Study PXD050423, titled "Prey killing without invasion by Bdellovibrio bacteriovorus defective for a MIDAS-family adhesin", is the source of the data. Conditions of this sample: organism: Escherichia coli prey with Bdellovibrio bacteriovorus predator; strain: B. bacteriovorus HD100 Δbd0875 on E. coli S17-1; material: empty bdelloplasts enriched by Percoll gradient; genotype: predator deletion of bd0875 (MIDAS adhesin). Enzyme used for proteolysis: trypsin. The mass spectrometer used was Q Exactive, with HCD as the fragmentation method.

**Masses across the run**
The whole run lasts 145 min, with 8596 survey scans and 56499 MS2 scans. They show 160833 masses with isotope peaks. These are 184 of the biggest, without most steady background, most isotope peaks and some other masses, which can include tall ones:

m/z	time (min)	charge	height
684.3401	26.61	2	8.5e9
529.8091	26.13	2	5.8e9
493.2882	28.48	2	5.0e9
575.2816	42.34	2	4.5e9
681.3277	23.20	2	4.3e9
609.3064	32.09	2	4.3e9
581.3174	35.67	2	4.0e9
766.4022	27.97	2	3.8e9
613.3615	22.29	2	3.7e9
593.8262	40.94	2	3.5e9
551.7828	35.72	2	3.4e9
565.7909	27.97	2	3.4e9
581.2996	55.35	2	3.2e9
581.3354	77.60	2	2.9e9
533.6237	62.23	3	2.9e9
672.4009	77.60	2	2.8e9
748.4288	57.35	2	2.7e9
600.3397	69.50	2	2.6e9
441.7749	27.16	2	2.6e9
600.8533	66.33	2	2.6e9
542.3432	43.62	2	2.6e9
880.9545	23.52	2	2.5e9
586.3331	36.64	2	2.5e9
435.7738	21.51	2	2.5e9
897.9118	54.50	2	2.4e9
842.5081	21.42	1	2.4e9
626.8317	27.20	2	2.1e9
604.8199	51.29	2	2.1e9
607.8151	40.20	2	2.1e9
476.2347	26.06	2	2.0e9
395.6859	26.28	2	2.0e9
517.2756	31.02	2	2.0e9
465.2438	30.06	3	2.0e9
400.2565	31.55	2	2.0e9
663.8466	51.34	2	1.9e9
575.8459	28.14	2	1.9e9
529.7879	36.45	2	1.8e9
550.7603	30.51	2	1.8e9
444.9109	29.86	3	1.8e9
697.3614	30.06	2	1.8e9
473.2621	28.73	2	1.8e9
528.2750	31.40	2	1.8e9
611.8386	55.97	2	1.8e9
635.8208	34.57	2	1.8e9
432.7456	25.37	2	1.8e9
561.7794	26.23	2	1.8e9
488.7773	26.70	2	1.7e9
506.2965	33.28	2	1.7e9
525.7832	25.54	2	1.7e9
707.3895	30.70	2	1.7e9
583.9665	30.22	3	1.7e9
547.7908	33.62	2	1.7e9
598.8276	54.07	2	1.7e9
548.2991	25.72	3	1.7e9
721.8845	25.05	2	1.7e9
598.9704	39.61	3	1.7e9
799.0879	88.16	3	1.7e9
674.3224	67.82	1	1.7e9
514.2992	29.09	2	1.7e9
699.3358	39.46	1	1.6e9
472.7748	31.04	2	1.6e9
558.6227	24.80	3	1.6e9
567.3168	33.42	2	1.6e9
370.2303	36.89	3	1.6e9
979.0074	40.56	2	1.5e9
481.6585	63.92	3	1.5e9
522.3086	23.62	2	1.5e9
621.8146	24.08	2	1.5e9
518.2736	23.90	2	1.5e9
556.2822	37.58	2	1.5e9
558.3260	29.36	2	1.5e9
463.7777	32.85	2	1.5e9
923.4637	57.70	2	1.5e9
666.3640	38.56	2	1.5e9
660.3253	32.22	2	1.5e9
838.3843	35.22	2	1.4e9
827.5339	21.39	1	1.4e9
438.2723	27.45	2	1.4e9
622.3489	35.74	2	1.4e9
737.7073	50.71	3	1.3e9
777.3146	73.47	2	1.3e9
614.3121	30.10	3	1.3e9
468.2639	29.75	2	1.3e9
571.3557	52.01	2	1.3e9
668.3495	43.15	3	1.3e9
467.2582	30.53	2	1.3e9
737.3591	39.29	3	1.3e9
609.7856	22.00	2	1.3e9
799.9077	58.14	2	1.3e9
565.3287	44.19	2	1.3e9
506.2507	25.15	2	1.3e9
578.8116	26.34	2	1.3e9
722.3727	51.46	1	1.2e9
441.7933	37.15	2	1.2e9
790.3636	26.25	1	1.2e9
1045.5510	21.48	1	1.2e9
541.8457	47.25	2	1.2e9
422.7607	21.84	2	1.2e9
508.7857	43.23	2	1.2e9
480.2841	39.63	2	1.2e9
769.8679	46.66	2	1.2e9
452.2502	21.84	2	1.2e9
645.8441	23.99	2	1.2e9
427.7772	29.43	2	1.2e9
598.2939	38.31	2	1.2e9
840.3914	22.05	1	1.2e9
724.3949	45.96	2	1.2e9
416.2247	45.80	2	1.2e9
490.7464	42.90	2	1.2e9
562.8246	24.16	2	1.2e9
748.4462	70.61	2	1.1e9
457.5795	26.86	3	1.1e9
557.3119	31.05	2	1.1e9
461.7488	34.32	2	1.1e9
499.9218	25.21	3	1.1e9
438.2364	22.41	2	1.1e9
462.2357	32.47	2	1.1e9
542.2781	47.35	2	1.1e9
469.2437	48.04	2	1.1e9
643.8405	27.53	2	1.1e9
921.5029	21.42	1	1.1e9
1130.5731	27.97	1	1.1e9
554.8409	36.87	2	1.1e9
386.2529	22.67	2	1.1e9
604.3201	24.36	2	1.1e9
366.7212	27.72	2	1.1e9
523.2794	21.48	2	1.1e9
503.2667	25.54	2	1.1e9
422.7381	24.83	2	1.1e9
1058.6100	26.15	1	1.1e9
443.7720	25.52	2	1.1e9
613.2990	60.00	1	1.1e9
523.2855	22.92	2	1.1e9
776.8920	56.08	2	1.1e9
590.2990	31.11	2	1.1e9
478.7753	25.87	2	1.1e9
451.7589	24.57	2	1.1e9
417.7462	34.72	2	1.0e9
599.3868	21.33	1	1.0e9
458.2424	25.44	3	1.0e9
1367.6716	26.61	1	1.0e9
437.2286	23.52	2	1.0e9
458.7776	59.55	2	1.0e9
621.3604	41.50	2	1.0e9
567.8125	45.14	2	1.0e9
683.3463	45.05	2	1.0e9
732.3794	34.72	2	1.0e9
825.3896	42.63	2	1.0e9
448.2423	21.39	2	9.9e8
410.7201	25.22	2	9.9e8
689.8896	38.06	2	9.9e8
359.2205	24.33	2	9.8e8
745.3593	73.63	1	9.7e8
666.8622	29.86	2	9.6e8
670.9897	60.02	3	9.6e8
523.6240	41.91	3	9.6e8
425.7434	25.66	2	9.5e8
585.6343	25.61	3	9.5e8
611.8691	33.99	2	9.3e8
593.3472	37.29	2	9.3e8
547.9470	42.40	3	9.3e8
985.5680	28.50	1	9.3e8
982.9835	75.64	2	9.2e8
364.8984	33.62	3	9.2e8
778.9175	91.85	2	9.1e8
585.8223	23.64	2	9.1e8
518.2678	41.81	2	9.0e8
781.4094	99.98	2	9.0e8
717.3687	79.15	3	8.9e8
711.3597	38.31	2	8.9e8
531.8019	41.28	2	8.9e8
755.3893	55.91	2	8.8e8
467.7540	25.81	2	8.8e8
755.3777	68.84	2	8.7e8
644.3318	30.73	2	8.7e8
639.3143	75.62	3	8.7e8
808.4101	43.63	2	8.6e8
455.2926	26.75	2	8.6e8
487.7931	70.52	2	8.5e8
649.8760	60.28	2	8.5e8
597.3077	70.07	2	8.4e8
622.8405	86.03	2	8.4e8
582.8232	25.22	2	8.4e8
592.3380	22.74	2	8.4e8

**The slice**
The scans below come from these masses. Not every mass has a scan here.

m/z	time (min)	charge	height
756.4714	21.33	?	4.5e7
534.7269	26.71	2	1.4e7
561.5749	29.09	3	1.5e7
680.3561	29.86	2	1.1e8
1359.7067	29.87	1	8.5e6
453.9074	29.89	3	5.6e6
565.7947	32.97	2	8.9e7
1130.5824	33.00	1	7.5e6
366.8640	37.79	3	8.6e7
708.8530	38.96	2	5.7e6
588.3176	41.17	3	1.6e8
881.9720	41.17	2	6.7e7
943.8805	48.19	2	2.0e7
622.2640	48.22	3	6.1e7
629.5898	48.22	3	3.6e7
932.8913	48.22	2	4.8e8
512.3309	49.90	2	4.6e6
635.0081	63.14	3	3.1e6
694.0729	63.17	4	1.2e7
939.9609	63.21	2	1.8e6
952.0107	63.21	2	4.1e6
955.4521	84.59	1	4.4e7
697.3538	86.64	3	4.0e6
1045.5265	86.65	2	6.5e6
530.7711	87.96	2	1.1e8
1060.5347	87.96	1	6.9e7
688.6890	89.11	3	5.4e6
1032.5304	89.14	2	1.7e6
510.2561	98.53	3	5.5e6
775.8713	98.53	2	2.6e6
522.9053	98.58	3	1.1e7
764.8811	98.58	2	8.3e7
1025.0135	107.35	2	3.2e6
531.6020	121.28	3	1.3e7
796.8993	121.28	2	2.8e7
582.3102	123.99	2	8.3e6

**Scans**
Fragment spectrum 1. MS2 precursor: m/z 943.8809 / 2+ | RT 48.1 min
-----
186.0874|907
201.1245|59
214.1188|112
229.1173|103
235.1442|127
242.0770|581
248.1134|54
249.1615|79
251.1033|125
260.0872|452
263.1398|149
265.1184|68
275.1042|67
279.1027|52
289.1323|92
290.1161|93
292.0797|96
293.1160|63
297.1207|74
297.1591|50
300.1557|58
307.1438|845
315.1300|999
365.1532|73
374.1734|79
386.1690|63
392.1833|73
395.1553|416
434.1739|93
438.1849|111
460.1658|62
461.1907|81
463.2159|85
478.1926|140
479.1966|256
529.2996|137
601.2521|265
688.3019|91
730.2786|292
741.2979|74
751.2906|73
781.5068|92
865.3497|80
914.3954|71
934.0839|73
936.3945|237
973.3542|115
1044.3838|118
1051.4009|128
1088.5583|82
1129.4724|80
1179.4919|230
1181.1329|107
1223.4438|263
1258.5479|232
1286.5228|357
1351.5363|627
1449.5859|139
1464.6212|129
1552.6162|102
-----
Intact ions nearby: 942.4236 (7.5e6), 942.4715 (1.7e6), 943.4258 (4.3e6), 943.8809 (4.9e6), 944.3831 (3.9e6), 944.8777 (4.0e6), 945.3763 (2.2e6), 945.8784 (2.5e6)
Peak labels: 307.1438 is y2 +C(+57.02)K, 438.1849 is y3 +M, 601.2521 is y4 +Y, 730.2786 is y5 +E, 914.3954 is y7 +AI, 1051.4009 is y8 +D(+21.98), 1179.4919 is y9 +Q, 1351.5363 is y11 +GD, 1464.6212 is y12 +I, 260.0872 is b3 +GSD, 973.3542 is b9, 1044.3838 is b10 +A, 1286.5228 is b12 +IE, 1449.5859 is b13 +Y, 289.1323 is y2-H2O, 290.1161 is y2-NH3, 242.0770 is b3-H2O, 265.1184 is EY-CO internal, 275.1042 is EY-H2O internal, 292.0797 is MC(+57.02) internal, 293.1160 is EY internal, 392.1833 is DYI internal
Interpretation: GSDYIGDQDAIEYMC(+57.02)K with a sodium ion in place of a proton (+21.982 Da); the site is not settled (prob. 90%)

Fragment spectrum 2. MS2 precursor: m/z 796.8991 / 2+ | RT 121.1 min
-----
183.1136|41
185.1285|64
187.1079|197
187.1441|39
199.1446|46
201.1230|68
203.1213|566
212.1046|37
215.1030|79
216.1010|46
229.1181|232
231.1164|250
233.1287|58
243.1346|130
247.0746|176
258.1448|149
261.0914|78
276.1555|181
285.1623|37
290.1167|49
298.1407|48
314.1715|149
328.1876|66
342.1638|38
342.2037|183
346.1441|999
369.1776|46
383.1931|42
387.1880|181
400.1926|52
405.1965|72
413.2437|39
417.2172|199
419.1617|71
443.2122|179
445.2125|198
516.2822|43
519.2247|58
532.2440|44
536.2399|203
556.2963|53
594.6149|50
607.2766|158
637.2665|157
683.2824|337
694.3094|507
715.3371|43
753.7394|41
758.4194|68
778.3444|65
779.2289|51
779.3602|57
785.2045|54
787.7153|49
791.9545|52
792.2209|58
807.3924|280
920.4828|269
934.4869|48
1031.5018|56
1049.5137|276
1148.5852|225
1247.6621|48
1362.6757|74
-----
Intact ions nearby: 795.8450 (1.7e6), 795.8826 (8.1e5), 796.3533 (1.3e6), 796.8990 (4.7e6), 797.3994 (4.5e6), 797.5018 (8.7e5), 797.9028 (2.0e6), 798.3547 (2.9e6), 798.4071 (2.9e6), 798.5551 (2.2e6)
Peak labels: 276.1555 is y2 +EK, 405.1965 is y3 +E, 536.2399 is y4 +M, 607.2766 is y5 +A, 694.3094 is y6 +S, 807.3924 is y7 +I, 920.4828 is y8 +L, 1049.5137 is y9 +E, 1148.5852 is y10 +V, 1247.6621 is y11 +V, 1362.6757 is y12 +D, 231.1164 is b2 +VM, 346.1441 is b3 +D, 445.2125 is b4 +V, 258.1448 is y2-H2O, 387.1880 is y3-H2O, 1031.5018 is y9-H2O, 203.1213 is a2, 417.2172 is a4, 183.1136 is IS-H2O internal, 187.1079 is DV-CO internal, 199.1446 is VV internal, 201.1230 is IS internal, 215.1030 is DV internal, 229.1181 is VE internal, 243.1346 is EL internal, 247.0746 is MD internal, 261.0914 is ME internal, 290.1167 is SAM internal, 314.1715 is DVV internal, 328.1876 is VVE internal, 342.2037 is VEL internal, 419.1617 is SAME internal, 443.2122 is DVVE internal
Interpretation: VMDVVELISAMEEK (prob. 99%)

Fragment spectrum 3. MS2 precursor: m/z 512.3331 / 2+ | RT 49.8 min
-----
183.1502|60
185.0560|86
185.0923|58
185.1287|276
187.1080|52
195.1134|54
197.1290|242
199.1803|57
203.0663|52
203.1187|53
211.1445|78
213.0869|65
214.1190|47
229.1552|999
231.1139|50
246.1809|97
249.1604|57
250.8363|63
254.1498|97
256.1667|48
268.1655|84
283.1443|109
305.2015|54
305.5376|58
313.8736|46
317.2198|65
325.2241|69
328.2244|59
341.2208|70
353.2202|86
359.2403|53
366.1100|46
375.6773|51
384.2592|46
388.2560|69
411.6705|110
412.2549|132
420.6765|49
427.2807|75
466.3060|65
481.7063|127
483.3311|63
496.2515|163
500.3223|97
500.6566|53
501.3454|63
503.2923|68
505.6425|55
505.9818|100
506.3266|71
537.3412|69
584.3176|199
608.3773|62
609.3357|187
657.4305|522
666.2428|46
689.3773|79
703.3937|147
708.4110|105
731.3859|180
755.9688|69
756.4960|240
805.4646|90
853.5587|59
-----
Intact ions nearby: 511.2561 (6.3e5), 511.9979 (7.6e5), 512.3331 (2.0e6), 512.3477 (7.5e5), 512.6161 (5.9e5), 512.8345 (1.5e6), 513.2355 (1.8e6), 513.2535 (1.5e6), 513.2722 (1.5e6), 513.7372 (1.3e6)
Peak labels: 246.1809 is y2 +VK, 317.2198 is y3 +A, 388.2560 is y4 +A, 501.3454 is y5 +L, 657.4305 is y7 +GV, 756.4960 is y8 +V, 853.5587 is y9 +P, 427.2807 is y9²⁺, 268.1655 is b3 +GIP, 229.1552 is y2-NH3, 254.1498 is PVG internal, 256.1667 is VGV internal, 341.2208 is GVLA internal, 353.2202 is PVGV internal, 466.3060 is PVGVL internal, 537.3412 is PVGVLA internal
Interpretation: GIPVGVLAAVK (prob. 99%)

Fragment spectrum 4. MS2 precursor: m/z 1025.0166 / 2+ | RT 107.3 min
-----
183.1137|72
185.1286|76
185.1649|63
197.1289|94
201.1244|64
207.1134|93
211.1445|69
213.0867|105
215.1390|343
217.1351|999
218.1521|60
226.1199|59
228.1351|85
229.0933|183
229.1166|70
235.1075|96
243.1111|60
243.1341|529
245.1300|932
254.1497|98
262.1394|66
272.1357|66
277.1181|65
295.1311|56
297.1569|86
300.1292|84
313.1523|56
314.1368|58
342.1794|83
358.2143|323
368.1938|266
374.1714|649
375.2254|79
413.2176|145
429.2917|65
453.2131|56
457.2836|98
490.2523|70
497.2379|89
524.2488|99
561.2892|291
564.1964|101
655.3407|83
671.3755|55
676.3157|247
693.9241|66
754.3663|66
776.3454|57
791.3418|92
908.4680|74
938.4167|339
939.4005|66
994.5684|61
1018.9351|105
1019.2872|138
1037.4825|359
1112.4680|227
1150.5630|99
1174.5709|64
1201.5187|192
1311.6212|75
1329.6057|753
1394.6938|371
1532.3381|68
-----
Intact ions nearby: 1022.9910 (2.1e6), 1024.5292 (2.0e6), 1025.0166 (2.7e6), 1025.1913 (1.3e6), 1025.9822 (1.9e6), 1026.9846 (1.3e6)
Peak labels: 262.1394 is y2 +DK, 375.2254 is y3 +L, 490.2523 is y4 +D, 561.2892 is y5 +A, 676.3157 is y6 +D, 791.3418 is y7 +D, 938.4167 is y8 +F, 1037.4825 is y9 +V, 1150.5630 is y10 +I, 1394.6938 is y12 +PF, 243.1341 is b2 +LE, 655.3407 is b7, 215.1390 is a2, 228.1351 is LGG internal, 229.0933 is GGN internal, 243.1111 is GNA internal, 300.1292 is GGNA internal, 342.1794 is LGGN internal, 358.2143 is PFI internal, 457.2836 is PFIV internal
Interpretation: LELGGNAPFIVFDDADLDK (prob. 99%)

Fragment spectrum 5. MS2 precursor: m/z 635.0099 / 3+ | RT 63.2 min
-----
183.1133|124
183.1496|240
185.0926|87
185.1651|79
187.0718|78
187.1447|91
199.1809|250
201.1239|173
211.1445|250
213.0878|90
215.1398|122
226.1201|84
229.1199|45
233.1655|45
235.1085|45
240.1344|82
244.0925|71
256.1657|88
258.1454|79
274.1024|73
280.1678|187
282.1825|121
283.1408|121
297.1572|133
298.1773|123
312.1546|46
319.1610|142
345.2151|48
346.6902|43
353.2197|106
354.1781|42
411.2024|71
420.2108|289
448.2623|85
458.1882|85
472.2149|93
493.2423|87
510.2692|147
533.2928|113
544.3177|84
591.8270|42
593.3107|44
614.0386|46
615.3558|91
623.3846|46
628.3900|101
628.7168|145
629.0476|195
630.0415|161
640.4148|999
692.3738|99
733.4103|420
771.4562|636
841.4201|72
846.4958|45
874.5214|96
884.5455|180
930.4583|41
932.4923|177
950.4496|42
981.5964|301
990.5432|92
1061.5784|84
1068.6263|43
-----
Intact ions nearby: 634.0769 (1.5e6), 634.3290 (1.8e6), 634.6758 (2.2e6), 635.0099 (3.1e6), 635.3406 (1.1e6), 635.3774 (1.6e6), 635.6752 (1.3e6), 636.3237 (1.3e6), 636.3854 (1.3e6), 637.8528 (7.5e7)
Peak labels: 319.1610 is y3 +GDK, 420.2108 is y4 +T, 533.2928 is y5 +L, 733.4103 is y7 +VT, 846.4958 is y8 +I, 990.5432 is y10 +GS, 1061.5784 is y11 +A, 510.2692 is b6, 841.4201 is b9 +VTM, 258.1454 is y5-H2O²⁺, 493.2423 is b6-NH3, 692.3738 is b8-H2O
Interpretation: VGGPAQVTMAGSIVTLTGDK selected as M+1 (prob. 90%)

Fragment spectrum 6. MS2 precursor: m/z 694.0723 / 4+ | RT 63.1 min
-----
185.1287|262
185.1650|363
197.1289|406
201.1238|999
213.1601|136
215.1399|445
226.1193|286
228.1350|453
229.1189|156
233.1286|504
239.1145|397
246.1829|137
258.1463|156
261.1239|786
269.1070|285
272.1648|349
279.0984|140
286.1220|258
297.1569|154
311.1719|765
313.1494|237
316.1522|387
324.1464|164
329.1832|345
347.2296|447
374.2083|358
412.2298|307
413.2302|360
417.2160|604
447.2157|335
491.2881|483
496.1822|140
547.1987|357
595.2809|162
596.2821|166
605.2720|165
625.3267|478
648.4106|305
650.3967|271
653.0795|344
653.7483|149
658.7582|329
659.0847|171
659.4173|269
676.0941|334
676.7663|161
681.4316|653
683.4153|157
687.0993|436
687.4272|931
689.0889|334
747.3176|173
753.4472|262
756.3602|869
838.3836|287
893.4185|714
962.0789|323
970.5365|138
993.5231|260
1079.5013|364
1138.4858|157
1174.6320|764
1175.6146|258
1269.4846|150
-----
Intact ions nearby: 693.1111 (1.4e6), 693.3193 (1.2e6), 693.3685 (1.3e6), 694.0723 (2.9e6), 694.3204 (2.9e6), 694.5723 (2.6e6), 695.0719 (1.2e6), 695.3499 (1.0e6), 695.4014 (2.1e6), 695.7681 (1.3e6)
Peak labels: 246.1829 is y2 +VK, 347.2296 is y3 +T, 625.3267 is y5 +YD, 756.3602 is y6 +M, 893.4185 is y7 +H, 447.2157 is y7²⁺, 1079.5013 is y8 +W, 228.1350 is b3 +GGI, 329.1832 is b4 +T, 311.1719 is b4-H2O, 316.1522 is DTV internal, 496.1822 is HEDN internal, 547.1987 is HMYD internal
Interpretation: GGITVALGNTHEDNWEWHMYDTVK (prob. 90%)

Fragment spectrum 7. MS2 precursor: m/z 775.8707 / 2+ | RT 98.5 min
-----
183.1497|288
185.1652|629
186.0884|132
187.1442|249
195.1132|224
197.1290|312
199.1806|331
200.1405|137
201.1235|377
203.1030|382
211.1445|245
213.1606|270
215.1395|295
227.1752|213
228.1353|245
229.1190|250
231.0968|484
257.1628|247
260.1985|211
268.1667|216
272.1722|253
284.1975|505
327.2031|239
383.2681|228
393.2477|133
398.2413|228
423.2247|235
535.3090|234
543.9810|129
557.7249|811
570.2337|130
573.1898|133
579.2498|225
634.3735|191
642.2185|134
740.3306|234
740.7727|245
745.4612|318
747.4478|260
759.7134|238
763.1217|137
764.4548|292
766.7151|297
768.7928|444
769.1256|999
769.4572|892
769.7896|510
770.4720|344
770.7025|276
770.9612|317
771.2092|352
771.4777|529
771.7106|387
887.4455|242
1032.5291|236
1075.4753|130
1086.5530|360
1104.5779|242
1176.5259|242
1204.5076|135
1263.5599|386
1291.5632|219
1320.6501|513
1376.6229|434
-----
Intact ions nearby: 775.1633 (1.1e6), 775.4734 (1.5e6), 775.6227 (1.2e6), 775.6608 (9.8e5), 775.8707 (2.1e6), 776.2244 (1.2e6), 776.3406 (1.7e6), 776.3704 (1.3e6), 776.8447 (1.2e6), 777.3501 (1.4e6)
Peak labels: 260.1985 is y2 +LK, 887.4455 is y7, 1086.5530 is y9 +AQ, 1320.6501 is y11 +SF, 231.0968 is b2 +TE, 1075.4753 is b9, 1204.5076 is b10 +E, 1291.5632 is b11 +S, 203.1030 is a2, 1176.5259 is a10, 1263.5599 is a11
Interpretation: TESFAQLFEESLK + a sodium ion in place of a proton (+21.982 Da) (site open) (prob. 30%)

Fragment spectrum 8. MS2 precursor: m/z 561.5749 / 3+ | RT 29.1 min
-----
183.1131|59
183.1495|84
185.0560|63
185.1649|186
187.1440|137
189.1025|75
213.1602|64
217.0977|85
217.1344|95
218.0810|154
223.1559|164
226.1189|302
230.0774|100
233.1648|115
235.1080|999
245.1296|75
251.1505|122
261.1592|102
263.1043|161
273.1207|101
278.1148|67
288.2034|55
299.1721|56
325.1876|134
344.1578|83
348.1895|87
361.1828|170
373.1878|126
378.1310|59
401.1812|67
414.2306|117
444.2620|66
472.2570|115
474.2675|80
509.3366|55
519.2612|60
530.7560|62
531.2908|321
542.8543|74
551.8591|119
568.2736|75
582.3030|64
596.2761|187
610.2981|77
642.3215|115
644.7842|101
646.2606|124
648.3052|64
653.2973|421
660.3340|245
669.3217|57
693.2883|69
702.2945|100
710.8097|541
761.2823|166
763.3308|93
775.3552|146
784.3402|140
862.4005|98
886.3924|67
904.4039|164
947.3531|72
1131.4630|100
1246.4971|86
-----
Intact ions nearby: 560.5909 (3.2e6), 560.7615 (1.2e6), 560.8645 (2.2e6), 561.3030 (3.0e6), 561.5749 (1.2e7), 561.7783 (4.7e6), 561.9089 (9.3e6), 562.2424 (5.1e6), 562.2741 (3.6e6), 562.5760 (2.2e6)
Peak labels: 361.1828 is y3 +ADR, 474.2675 is y4 +L, 531.2908 is y5 +G, 660.3340 is y6 +E, 775.3552 is y7 +D, 904.4039 is y8 +E, 530.7560 is y9²⁺ +R, 596.2761 is y10²⁺ +M, 653.2973 is y11²⁺ +N, 710.8097 is y12²⁺ +D, 784.3402 is y13²⁺ +F, 263.1043 is b2 +N(+0.98)F, 378.1310 is b3 +D, 273.1207 is y2-NH3, 344.1578 is y3-NH3, 642.3215 is y6-H2O, 886.3924 is y8-H2O, 644.7842 is y11-NH3²⁺, 702.2945 is y12-NH3²⁺, 235.1080 is a2, 230.0774 is DN internal, 401.1812 is RED internal
Interpretation: N(+0.98)FDNMREDEGLADR (prob. 98%)

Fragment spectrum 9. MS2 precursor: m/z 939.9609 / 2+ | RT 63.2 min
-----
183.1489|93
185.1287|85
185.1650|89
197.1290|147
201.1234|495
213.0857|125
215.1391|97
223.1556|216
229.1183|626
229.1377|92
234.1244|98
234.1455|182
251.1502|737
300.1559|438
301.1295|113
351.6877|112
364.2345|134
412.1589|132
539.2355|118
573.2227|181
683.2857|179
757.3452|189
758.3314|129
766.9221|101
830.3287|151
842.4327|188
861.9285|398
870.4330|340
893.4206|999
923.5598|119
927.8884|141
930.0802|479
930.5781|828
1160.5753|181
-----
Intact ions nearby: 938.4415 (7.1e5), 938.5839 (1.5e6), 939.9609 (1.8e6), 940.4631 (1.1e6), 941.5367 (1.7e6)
Peak labels: 539.2355 is y4, 683.2857 is y6 +GS, 893.4206 is y8 +PL, 229.1183 is b2 +DL, 300.1559 is b3 +A, 1160.5753 is y11-CH4SO, 201.1234 is a2
Interpretation: DLALNQAM(+15.99)IPLGSC(+57.02)TMK (prob. 90%)

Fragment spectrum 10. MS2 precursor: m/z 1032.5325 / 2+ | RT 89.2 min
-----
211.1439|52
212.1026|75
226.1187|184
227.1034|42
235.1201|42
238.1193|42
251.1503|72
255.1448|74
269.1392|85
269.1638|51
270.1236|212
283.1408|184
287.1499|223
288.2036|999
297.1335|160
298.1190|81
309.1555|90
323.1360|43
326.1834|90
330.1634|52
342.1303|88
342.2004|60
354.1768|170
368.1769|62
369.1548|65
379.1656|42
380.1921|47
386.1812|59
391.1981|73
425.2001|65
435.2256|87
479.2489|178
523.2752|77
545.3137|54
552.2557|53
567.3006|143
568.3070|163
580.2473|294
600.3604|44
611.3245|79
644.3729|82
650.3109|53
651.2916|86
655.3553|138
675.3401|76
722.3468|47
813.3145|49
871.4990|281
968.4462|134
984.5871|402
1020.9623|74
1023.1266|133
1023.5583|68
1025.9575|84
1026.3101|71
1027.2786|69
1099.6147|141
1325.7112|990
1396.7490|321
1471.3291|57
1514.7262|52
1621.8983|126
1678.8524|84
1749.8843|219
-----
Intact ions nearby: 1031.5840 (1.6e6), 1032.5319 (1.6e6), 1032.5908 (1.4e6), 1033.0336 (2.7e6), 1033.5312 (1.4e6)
Peak labels: 288.2036 is y2 +LR, 545.3137 is y5 +AAD, 644.3729 is y6 +V, 871.4990 is y9 +GGI, 984.5871 is y10 +I, 1099.6147 is y11 +D, 1325.7112 is y13 +PE, 1396.7490 is y14 +A, 386.1812 is b3 +QWA, 297.1335 is b2-H2O, 298.1190 is b2-NH3, 368.1769 is b3-H2O, 369.1548 is b3-NH3, 425.2001 is b4-H2O, 580.2473 is b6-NH3, 650.3109 is b7-H2O, 651.2916 is b7-NH3, 287.1499 is a2, 212.1026 is GPG internal, 226.1187 is AGP internal, 227.1034 is PE internal, 283.1408 is AGPG internal, 342.1303 is PED internal
Interpretation: QWAGPGAAPEDIGGIVAADLR (prob. 99%)

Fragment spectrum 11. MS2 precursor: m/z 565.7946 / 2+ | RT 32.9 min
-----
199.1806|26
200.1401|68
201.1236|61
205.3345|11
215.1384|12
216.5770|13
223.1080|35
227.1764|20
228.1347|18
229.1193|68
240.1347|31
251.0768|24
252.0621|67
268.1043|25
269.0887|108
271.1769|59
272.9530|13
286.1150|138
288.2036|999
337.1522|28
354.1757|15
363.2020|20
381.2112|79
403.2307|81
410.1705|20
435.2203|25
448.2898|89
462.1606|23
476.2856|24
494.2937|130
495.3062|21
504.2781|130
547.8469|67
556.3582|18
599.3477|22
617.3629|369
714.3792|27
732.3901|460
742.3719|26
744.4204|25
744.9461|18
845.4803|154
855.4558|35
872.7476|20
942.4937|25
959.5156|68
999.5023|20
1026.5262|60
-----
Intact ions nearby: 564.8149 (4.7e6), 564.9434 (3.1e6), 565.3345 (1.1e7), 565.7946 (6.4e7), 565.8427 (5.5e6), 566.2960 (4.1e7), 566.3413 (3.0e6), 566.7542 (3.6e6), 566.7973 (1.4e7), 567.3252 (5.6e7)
Peak labels: 288.2036 is y2 +LR, 403.2307 is y3 +D, 504.2781 is y4 +T, 617.3629 is y5 +L, 732.3901 is y6 +D, 845.4803 is y7 +I, 959.5156 is y8 +N, 286.1150 is b3 +NGN, 271.1769 is y2-NH3, 599.3477 is y5-H2O, 714.3792 is y6-H2O, 942.4937 is y8-NH3, 268.1043 is b3-H2O, 269.0887 is b3-NH3, 200.1401 is NI-CO internal, 201.1236 is ID-CO internal, 215.1384 is LT internal, 228.1347 is NI internal, 229.1193 is ID internal
Interpretation: NGNIDLTDLR (prob. 99%)

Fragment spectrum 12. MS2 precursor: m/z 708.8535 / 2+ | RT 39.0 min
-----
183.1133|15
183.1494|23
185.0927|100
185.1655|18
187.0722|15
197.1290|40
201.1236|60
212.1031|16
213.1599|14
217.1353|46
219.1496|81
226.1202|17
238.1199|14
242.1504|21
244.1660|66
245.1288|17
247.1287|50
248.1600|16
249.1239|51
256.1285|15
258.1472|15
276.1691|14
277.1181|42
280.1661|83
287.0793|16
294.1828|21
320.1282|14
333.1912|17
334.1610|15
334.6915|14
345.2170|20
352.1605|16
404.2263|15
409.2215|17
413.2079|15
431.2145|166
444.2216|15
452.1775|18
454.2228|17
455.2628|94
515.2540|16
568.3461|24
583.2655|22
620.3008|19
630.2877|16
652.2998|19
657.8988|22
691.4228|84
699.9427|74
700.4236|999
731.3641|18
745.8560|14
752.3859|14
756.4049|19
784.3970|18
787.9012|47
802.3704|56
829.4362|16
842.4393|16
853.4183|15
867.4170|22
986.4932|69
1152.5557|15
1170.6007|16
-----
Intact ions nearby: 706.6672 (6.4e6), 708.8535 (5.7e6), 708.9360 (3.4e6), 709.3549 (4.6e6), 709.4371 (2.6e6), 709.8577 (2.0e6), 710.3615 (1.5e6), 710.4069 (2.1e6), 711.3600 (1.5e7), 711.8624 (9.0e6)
Peak labels: 247.1287 is y2 +LD, 334.1610 is y3 +S, 431.2145 is y4 +P, 444.2216 is b3 +WKE, 630.2877 is b5 +GE, 802.3704 is b7 +AT, 986.4932 is b9 +LA, 413.2079 is y4-H2O, 1152.5557 is b11-H2O
Interpretation: WKEGEATLAPSLD (prob. 85%)

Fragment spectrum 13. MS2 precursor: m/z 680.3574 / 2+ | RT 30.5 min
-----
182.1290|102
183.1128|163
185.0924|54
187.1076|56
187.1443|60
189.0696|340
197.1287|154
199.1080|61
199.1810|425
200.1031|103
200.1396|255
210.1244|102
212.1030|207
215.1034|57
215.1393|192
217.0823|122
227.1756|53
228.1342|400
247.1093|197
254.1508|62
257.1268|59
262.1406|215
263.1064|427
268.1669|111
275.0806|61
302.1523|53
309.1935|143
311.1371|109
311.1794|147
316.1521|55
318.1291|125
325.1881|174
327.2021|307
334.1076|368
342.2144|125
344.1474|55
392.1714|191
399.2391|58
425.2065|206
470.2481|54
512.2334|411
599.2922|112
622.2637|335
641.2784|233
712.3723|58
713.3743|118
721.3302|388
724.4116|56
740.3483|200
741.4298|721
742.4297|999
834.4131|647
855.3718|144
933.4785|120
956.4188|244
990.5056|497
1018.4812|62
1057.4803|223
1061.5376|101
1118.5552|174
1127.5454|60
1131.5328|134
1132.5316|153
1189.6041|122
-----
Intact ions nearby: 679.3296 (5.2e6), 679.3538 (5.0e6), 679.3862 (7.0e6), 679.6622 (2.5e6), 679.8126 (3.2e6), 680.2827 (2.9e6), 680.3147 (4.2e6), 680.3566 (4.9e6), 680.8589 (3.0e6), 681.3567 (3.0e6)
Peak labels: 392.1714 is y3 +GC(+57.02)R, 622.2637 is y5 +TE, 721.3302 is y6 +V, 834.4131 is y7 +L, 933.4785 is y8 +V, 990.5056 is y9 +G, 1061.5376 is y10 +A, 1118.5552 is y11 +G, 1189.6041 is y12 +A, 318.1291 is y2-NH3, 200.1031 is AGA internal, 228.1342 is AGV internal, 257.1268 is AGAG internal
Interpretation: GIAGAGVLVTEGC(+57.02)R (prob. 99%)

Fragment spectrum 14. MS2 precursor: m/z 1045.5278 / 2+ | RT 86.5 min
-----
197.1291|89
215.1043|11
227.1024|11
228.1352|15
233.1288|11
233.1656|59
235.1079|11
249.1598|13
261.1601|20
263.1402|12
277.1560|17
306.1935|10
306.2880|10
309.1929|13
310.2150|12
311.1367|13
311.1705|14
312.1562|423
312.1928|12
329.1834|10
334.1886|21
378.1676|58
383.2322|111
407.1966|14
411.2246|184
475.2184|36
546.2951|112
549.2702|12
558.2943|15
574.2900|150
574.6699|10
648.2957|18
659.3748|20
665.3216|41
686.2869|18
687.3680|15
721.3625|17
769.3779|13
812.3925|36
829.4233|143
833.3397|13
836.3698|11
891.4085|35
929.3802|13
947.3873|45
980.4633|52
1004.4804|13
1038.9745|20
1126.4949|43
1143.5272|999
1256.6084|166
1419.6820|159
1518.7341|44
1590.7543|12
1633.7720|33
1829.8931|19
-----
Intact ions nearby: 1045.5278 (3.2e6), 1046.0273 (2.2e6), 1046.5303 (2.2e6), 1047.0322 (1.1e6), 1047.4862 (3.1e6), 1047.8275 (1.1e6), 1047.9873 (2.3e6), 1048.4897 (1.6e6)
Peak labels: 829.4233 is y7, 1143.5272 is y10 +PGC(+57.02), 1256.6084 is y11 +I, 1419.6820 is y12 +Y, 1518.7341 is y13 +V, 1633.7720 is y14 +D, 1829.8931 is y16 +PV, 261.1601 is b2 +FI, 235.1079 is y2-H2O, 812.3925 is y7-NH3, 1126.4949 is y10-NH3, 233.1656 is a2, 197.1291 is PV internal, 215.1043 is VD internal, 227.1024 is PE internal, 249.1598 is YI-CO internal, 263.1402 is VY internal, 277.1560 is YI internal, 310.2150 is IPV internal, 312.1562 is PVD internal, 378.1676 is DVY internal, 411.2246 is PVDV internal, 574.2900 is PVDVY internal, 665.3216 is PGC(+57.02)PPR internal, 687.3680 is PVDVYI internal
Interpretation: FIPVDVYIPGC(+57.02)PPRPEAY (prob. 90%)

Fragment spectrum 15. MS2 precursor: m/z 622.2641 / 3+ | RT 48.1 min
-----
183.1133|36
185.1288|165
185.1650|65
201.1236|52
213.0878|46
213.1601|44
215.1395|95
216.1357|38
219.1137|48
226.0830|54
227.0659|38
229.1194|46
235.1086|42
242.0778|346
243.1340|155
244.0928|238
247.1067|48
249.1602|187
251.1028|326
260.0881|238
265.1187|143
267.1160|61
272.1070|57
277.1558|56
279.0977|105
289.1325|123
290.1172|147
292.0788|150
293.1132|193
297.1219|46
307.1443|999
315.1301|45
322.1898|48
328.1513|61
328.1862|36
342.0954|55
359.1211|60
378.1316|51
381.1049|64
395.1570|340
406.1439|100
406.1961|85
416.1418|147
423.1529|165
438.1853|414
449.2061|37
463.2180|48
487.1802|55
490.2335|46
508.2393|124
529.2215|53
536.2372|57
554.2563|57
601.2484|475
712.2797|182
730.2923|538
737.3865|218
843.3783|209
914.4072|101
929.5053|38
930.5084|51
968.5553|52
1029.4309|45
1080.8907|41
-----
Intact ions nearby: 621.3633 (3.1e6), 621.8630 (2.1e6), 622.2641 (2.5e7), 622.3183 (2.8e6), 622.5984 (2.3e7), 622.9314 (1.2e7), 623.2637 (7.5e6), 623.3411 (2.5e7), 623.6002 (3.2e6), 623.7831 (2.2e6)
Relative to scan 1, this peptide measures about 21.98 Da lighter. Shared peaks include scan 1's b3, y2, y3, y4, y5 and y7.
Peak labels: 307.1443 is y2 +C(+57.02)K, 438.1853 is y3 +M, 601.2484 is y4 +Y, 730.2923 is y5 +E, 843.3783 is y6 +I, 914.4072 is y7 +A, 260.0881 is b3 +GSD, 423.1529 is b4 +Y, 536.2372 is b5 +I, 289.1325 is y2-H2O, 290.1172 is y2-NH3, 712.2797 is y5-H2O, 242.0778 is b3-H2O, 395.1570 is a4, 508.2393 is a5, 185.1288 is AI internal, 215.1395 is IE-CO internal, 243.1340 is IE internal, 244.0928 is DQ internal, 249.1602 is YI-CO internal, 251.1028 is DY-CO internal, 265.1187 is EY-CO internal, 277.1558 is YI internal, 279.0977 is DY internal, 292.0788 is MC(+57.02) internal, 293.1132 is EY internal, 315.1301 is QDA internal, 359.1211 is DQD internal, 406.1961 is IEY internal, 416.1418 is GDQD internal, 449.2061 is DYIG internal
Interpretation: GSDYIGDQDAIEYMC(+57.02)K (prob. 99%)

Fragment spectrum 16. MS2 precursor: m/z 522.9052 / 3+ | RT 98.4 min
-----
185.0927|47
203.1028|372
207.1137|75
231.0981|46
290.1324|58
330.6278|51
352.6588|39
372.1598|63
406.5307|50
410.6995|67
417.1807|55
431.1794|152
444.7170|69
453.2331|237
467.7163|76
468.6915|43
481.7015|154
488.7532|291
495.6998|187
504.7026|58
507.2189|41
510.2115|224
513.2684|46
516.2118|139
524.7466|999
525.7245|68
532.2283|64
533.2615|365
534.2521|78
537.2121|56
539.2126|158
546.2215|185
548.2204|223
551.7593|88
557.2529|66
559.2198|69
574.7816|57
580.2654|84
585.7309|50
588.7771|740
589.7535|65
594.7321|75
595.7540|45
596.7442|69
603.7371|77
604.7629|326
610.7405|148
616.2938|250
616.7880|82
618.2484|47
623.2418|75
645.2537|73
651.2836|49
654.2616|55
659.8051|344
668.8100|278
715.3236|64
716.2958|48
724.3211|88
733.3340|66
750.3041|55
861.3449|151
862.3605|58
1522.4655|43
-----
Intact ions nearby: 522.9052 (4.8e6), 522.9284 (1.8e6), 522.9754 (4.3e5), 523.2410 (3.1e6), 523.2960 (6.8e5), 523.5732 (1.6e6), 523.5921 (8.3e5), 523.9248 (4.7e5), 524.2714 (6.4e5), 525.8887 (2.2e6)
Peak labels: no ion series assigned
Interpretation: unassigned

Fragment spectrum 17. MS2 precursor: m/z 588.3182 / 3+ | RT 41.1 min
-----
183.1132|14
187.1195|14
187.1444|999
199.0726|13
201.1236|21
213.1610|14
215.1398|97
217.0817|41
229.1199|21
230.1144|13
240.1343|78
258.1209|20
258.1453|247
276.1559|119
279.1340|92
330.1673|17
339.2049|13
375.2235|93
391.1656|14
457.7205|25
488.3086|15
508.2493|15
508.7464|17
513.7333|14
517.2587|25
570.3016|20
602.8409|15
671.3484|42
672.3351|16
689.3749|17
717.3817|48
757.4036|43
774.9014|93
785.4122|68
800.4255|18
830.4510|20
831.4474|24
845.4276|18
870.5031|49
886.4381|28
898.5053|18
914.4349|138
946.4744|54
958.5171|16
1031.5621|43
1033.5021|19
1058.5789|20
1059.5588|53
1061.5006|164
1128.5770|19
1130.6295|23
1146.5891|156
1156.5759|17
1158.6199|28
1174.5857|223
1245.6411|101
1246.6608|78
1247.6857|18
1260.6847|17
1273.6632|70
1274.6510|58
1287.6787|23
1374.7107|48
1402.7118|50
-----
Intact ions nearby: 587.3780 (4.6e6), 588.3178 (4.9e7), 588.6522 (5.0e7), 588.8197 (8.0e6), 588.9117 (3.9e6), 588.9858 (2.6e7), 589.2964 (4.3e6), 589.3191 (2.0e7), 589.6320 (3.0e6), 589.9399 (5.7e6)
Peak labels: 276.1559 is y2 +EK, 375.2235 is y3 +V, 488.3086 is y4 +L, 602.8409 is y10²⁺, 717.3817 is y12²⁺ +TQ, 774.9014 is y13²⁺ +D, 831.4474 is y14²⁺ +L, 215.1398 is b2 +TL, 330.1673 is b3 +D, 1128.5770 is b10, 258.1453 is y2-H2O, 1130.6295 is y9-NH3, 187.1444 is a2, 199.0726 is DT-H2O internal, 201.1236 is LD-CO internal, 213.1610 is LV internal, 217.0817 is DT internal, 229.1199 is LD internal, 230.1144 is TQ internal
Interpretation: TLDTQGLRNEFLVEK (prob. 99%)

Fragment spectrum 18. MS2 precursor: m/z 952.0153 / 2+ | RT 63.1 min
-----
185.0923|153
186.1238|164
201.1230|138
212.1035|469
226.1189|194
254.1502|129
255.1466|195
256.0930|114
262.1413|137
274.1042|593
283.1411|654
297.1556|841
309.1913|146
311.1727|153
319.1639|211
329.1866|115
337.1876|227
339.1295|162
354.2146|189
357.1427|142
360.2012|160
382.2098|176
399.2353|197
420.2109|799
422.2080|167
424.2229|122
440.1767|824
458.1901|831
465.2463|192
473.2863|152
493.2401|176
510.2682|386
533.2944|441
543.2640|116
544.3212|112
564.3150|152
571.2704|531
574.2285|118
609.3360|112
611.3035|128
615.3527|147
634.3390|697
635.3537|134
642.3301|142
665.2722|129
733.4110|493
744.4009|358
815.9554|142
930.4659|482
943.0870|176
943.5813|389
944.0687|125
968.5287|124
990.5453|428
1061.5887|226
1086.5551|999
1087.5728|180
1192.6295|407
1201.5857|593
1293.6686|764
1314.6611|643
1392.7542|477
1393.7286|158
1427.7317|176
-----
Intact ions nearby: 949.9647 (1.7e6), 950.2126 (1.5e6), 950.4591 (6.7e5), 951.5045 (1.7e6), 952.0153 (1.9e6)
Peak labels: 262.1413 is y2 +DK, 319.1639 is y3 +G, 420.2109 is y4 +T, 533.2944 is y5 +L, 634.3390 is y6 +T, 733.4110 is y7 +V, 990.5453 is y10 +GSI, 1061.5887 is y11 +A, 1192.6295 is y12 +M, 1293.6686 is y13 +T, 1392.7542 is y14 +V, 311.1727 is b4, 382.2098 is b5 +A, 510.2682 is b6 +Q, 609.3360 is b7 +V, 493.2401 is b6-NH3, 186.1238 is a3, 354.2146 is a5, 212.1035 is GGP internal, 226.1189 is GPA internal, 256.0930 is TGD-H2O internal, 274.1042 is TGD internal, 283.1411 is GGPA internal, 297.1556 is PAQ internal
Interpretation: VGGPAQVTMAGSIVTLTGDK selected as M+1 (prob. 90%)

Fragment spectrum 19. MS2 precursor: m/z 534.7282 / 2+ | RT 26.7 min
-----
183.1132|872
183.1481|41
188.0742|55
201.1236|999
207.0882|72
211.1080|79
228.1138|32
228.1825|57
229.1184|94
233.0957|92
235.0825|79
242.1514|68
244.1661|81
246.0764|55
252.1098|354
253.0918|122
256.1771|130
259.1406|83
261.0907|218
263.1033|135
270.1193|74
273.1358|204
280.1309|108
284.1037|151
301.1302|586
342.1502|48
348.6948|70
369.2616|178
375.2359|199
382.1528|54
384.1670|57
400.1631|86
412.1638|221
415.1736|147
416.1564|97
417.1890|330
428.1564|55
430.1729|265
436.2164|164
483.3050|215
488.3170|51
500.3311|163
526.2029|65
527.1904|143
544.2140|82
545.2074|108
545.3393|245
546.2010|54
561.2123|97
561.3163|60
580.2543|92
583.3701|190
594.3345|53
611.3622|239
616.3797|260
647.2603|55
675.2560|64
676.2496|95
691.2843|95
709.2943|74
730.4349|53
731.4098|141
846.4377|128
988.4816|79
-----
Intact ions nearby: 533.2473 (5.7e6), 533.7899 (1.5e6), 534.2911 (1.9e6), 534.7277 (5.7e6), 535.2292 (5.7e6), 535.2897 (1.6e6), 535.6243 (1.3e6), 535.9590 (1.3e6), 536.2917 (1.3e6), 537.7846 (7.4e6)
Peak labels: 280.1309 is y2 +NF, 417.1890 is y3 +H, 580.2543 is y4 +Y, 709.2943 is y5 +E, 229.1184 is b2 +EV, 263.1033 is y2-NH3, 400.1631 is y3-NH3, 691.2843 is y5-H2O, 412.1638 is y6-NH3²⁺, 211.1080 is b2-H2O, 342.1502 is b3-H2O, 201.1236 is a2, 415.1736 is YHN internal, 430.1729 is EYH internal, 544.2140 is EYHN internal, 561.2123 is MEYH internal
Interpretation: EVMEYHNF (prob. 99%)

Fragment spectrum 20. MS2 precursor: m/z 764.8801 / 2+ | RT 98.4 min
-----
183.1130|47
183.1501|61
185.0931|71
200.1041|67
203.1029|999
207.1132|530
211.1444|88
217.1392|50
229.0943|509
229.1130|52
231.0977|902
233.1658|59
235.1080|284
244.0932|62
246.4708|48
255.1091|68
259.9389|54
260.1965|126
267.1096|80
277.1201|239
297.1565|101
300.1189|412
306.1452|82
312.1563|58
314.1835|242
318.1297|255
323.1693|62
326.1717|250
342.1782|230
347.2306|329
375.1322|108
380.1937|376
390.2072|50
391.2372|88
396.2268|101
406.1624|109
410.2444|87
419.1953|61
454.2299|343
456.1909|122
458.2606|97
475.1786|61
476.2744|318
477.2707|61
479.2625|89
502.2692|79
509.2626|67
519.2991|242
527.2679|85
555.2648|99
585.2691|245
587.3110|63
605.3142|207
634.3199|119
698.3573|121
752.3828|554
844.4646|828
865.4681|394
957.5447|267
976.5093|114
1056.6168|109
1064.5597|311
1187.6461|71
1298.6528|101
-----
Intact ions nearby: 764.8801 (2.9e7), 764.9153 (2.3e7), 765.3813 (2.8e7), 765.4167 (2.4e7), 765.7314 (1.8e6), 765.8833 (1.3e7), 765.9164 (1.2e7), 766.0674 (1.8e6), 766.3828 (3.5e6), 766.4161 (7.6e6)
Peak labels: 260.1965 is y2 +LK, 347.2306 is y3 +S, 476.2744 is y4 +E, 605.3142 is y5 +E, 752.3828 is y6 +F, 865.4681 is y7 +L, 1064.5597 is y9 +AQ, 1298.6528 is y11 +SF, 231.0977 is b2 +TE, 318.1297 is b3 +S, 458.2606 is y4-H2O, 976.5093 is y8-NH3, 300.1189 is b3-H2O, 203.1029 is a2, 200.1041 is AQ internal, 207.1132 is SF-CO internal, 235.1080 is SF internal, 277.1201 is FE internal, 306.1452 is SFA internal, 406.1624 is FEE internal
Interpretation: TESFAQLFEESLK (prob. 99%)

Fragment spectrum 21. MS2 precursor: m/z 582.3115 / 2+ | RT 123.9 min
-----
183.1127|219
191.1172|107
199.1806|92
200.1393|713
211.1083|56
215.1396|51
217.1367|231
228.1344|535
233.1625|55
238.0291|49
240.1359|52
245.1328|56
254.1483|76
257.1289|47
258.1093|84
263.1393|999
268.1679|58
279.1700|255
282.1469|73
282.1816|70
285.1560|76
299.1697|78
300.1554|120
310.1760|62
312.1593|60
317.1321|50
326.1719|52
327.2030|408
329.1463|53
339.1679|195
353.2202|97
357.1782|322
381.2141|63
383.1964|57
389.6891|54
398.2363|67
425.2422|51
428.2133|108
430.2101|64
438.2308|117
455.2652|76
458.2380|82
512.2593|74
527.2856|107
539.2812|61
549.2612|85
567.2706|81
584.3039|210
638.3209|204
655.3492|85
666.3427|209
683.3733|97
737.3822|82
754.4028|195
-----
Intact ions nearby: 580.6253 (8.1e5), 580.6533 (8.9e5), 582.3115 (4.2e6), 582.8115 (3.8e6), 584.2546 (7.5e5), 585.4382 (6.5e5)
Peak labels: 279.1700 is y2 +IF, 228.1344 is b2 +NL, 327.2030 is b3 +V, 455.2652 is b5 +GA, 584.3039 is b6 +E, 683.3733 is b7 +V, 754.4028 is b8 +A, 211.1083 is b2-NH3, 310.1760 is b3-NH3, 438.2308 is b5-NH3, 666.3427 is b7-NH3, 737.3822 is b8-NH3, 200.1393 is a2, 217.1367 is MI-CO internal, 245.1328 is MI internal, 258.1093 is GAE internal, 282.1469 is AEV-H2O internal, 300.1554 is AEV internal, 357.1782 is VGAE internal
Interpretation: NLVGAEVAMIF (prob. 99%)

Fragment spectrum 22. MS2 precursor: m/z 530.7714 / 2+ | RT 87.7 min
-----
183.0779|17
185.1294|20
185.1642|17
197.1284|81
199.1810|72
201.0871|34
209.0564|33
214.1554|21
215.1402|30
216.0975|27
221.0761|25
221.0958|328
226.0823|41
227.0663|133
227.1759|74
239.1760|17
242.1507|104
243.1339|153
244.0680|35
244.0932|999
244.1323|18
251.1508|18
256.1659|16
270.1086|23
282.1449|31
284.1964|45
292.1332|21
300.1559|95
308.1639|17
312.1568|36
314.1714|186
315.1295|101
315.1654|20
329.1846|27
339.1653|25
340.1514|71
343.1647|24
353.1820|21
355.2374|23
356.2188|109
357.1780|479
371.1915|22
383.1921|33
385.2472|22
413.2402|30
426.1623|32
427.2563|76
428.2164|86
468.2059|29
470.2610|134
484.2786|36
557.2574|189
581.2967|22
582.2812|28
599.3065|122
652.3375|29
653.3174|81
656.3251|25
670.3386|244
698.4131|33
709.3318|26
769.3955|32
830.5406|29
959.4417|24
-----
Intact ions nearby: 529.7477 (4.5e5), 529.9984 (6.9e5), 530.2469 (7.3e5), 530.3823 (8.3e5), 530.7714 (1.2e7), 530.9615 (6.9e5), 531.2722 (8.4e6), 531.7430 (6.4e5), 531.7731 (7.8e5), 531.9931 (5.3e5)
Peak labels: 221.0958 is y2 +AM, 292.1332 is y3 +A, 244.0932 is b2 +DQ, 357.1780 is b3 +I, 470.2610 is b4 +I, 599.3065 is b5 +E, 670.3386 is b6 +A, 226.0823 is b2-H2O, 227.0663 is b2-NH3, 339.1653 is b3-H2O, 340.1514 is b3-NH3, 581.2967 is b5-H2O, 582.2812 is b5-NH3, 652.3375 is b6-H2O, 653.3174 is b6-NH3, 216.0975 is a2, 329.1846 is a3, 183.0779 is EA-H2O internal, 199.1810 is II-CO internal, 201.0871 is EA internal, 214.1554 is QI-CO internal, 215.1402 is IE-CO internal, 227.1759 is II internal, 242.1507 is QI internal, 243.1339 is IE internal, 282.1449 is EAV-H2O internal, 300.1559 is EAV internal, 314.1714 is IEA internal, 355.2374 is QII internal, 356.2188 is IIE internal, 371.1915 is EAVA internal, 413.2402 is IEAV internal, 427.2563 is IIEA internal, 484.2786 is QIIE internal
Interpretation: DQIIEAVAAM (prob. 99%)

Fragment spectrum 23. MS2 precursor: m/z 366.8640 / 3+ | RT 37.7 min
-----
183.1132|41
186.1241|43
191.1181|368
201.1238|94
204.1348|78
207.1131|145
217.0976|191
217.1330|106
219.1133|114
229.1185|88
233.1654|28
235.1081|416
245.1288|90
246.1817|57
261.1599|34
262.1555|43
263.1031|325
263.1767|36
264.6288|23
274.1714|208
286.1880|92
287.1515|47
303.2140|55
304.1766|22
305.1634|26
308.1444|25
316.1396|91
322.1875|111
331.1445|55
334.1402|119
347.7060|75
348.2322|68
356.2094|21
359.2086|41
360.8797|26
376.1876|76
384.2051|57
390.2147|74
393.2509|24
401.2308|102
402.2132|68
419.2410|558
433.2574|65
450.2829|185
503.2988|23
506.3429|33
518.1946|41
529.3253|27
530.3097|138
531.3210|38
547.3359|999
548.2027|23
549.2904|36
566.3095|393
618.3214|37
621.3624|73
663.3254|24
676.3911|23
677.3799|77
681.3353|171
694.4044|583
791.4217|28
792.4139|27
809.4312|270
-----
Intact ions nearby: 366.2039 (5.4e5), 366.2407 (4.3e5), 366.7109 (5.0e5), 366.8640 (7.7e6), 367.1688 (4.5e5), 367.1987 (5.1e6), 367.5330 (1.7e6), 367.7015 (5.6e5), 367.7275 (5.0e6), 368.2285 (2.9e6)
Peak labels: 303.2140 is y2 +RK, 450.2829 is y3 +F, 547.3359 is y4 +P, 274.1714 is y4²⁺, 694.4044 is y5 +F, 347.7060 is y5²⁺, 809.4312 is y6 +D, 286.1880 is y2-NH3, 433.2574 is y3-NH3, 217.1330 is y3-NH3²⁺, 529.3253 is y4-H2O, 530.3097 is y4-NH3, 677.3799 is y5-NH3, 791.4217 is y6-H2O, 262.1555 is a3, 334.1402 is AFD internal, 401.2308 is PFR internal
Interpretation: AAFDFPFRK (prob. 99%)

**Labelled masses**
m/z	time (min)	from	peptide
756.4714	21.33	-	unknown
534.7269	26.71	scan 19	EVMEYHNF
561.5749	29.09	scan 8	N(+0.98)FDNMREDEGLADR
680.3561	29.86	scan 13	GIAGAGVLVTEGC(+57.02)R
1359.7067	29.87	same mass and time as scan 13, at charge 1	GIAGAGVLVTEGC(+57.02)R
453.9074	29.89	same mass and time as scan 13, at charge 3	GIAGAGVLVTEGC(+57.02)R
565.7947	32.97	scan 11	NGNIDLTDLR
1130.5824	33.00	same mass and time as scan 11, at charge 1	NGNIDLTDLR
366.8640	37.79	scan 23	AAFDFPFRK
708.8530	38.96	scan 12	WKEGEATLAPSLD
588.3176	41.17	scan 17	TLDTQGLRNEFLVEK
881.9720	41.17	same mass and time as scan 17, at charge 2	TLDTQGLRNEFLVEK
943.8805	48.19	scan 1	GSDYIGDQDAIEYMC(+57.02)K and a sodium ion in place of a proton (+21.982 Da), position not fixed by the fragments
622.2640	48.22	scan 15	GSDYIGDQDAIEYMC(+57.02)K
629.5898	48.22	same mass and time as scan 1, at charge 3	GSDYIGDQDAIEYMC(+57.02)K, carrying a sodium ion in place of a proton (+21.982 Da) at an undetermined site
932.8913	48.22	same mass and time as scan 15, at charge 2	GSDYIGDQDAIEYMC(+57.02)K
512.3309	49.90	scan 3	GIPVGVLAAVK
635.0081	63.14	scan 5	VGGPAQVTMAGSIVTLTGDK selected as M+1
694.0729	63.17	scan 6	GGITVALGNTHEDNWEWHMYDTVK
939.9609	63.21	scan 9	DLALNQAM(+15.99)IPLGSC(+57.02)TMK
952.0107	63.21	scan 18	VGGPAQVTMAGSIVTLTGDK selected as M+1
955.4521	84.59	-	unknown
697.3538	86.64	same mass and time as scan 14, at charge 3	FIPVDVYIPGC(+57.02)PPRPEAY
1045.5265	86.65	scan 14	FIPVDVYIPGC(+57.02)PPRPEAY
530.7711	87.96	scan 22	DQIIEAVAAM
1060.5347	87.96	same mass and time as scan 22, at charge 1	DQIIEAVAAM
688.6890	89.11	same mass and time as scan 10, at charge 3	QWAGPGAAPEDIGGIVAADLR
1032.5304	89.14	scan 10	QWAGPGAAPEDIGGIVAADLR
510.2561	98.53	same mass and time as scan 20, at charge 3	TESFAQLFEESLK
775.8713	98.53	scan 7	TESFAQLFEESLK and a sodium ion in place of a proton (+21.982 Da), position not fixed by the fragments (only a guess)
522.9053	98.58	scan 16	unknown
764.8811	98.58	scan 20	TESFAQLFEESLK
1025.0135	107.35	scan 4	LELGGNAPFIVFDDADLDK
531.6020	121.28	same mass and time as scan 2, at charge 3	VMDVVELISAMEEK
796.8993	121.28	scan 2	VMDVVELISAMEEK
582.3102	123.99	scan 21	NLVGAEVAMIF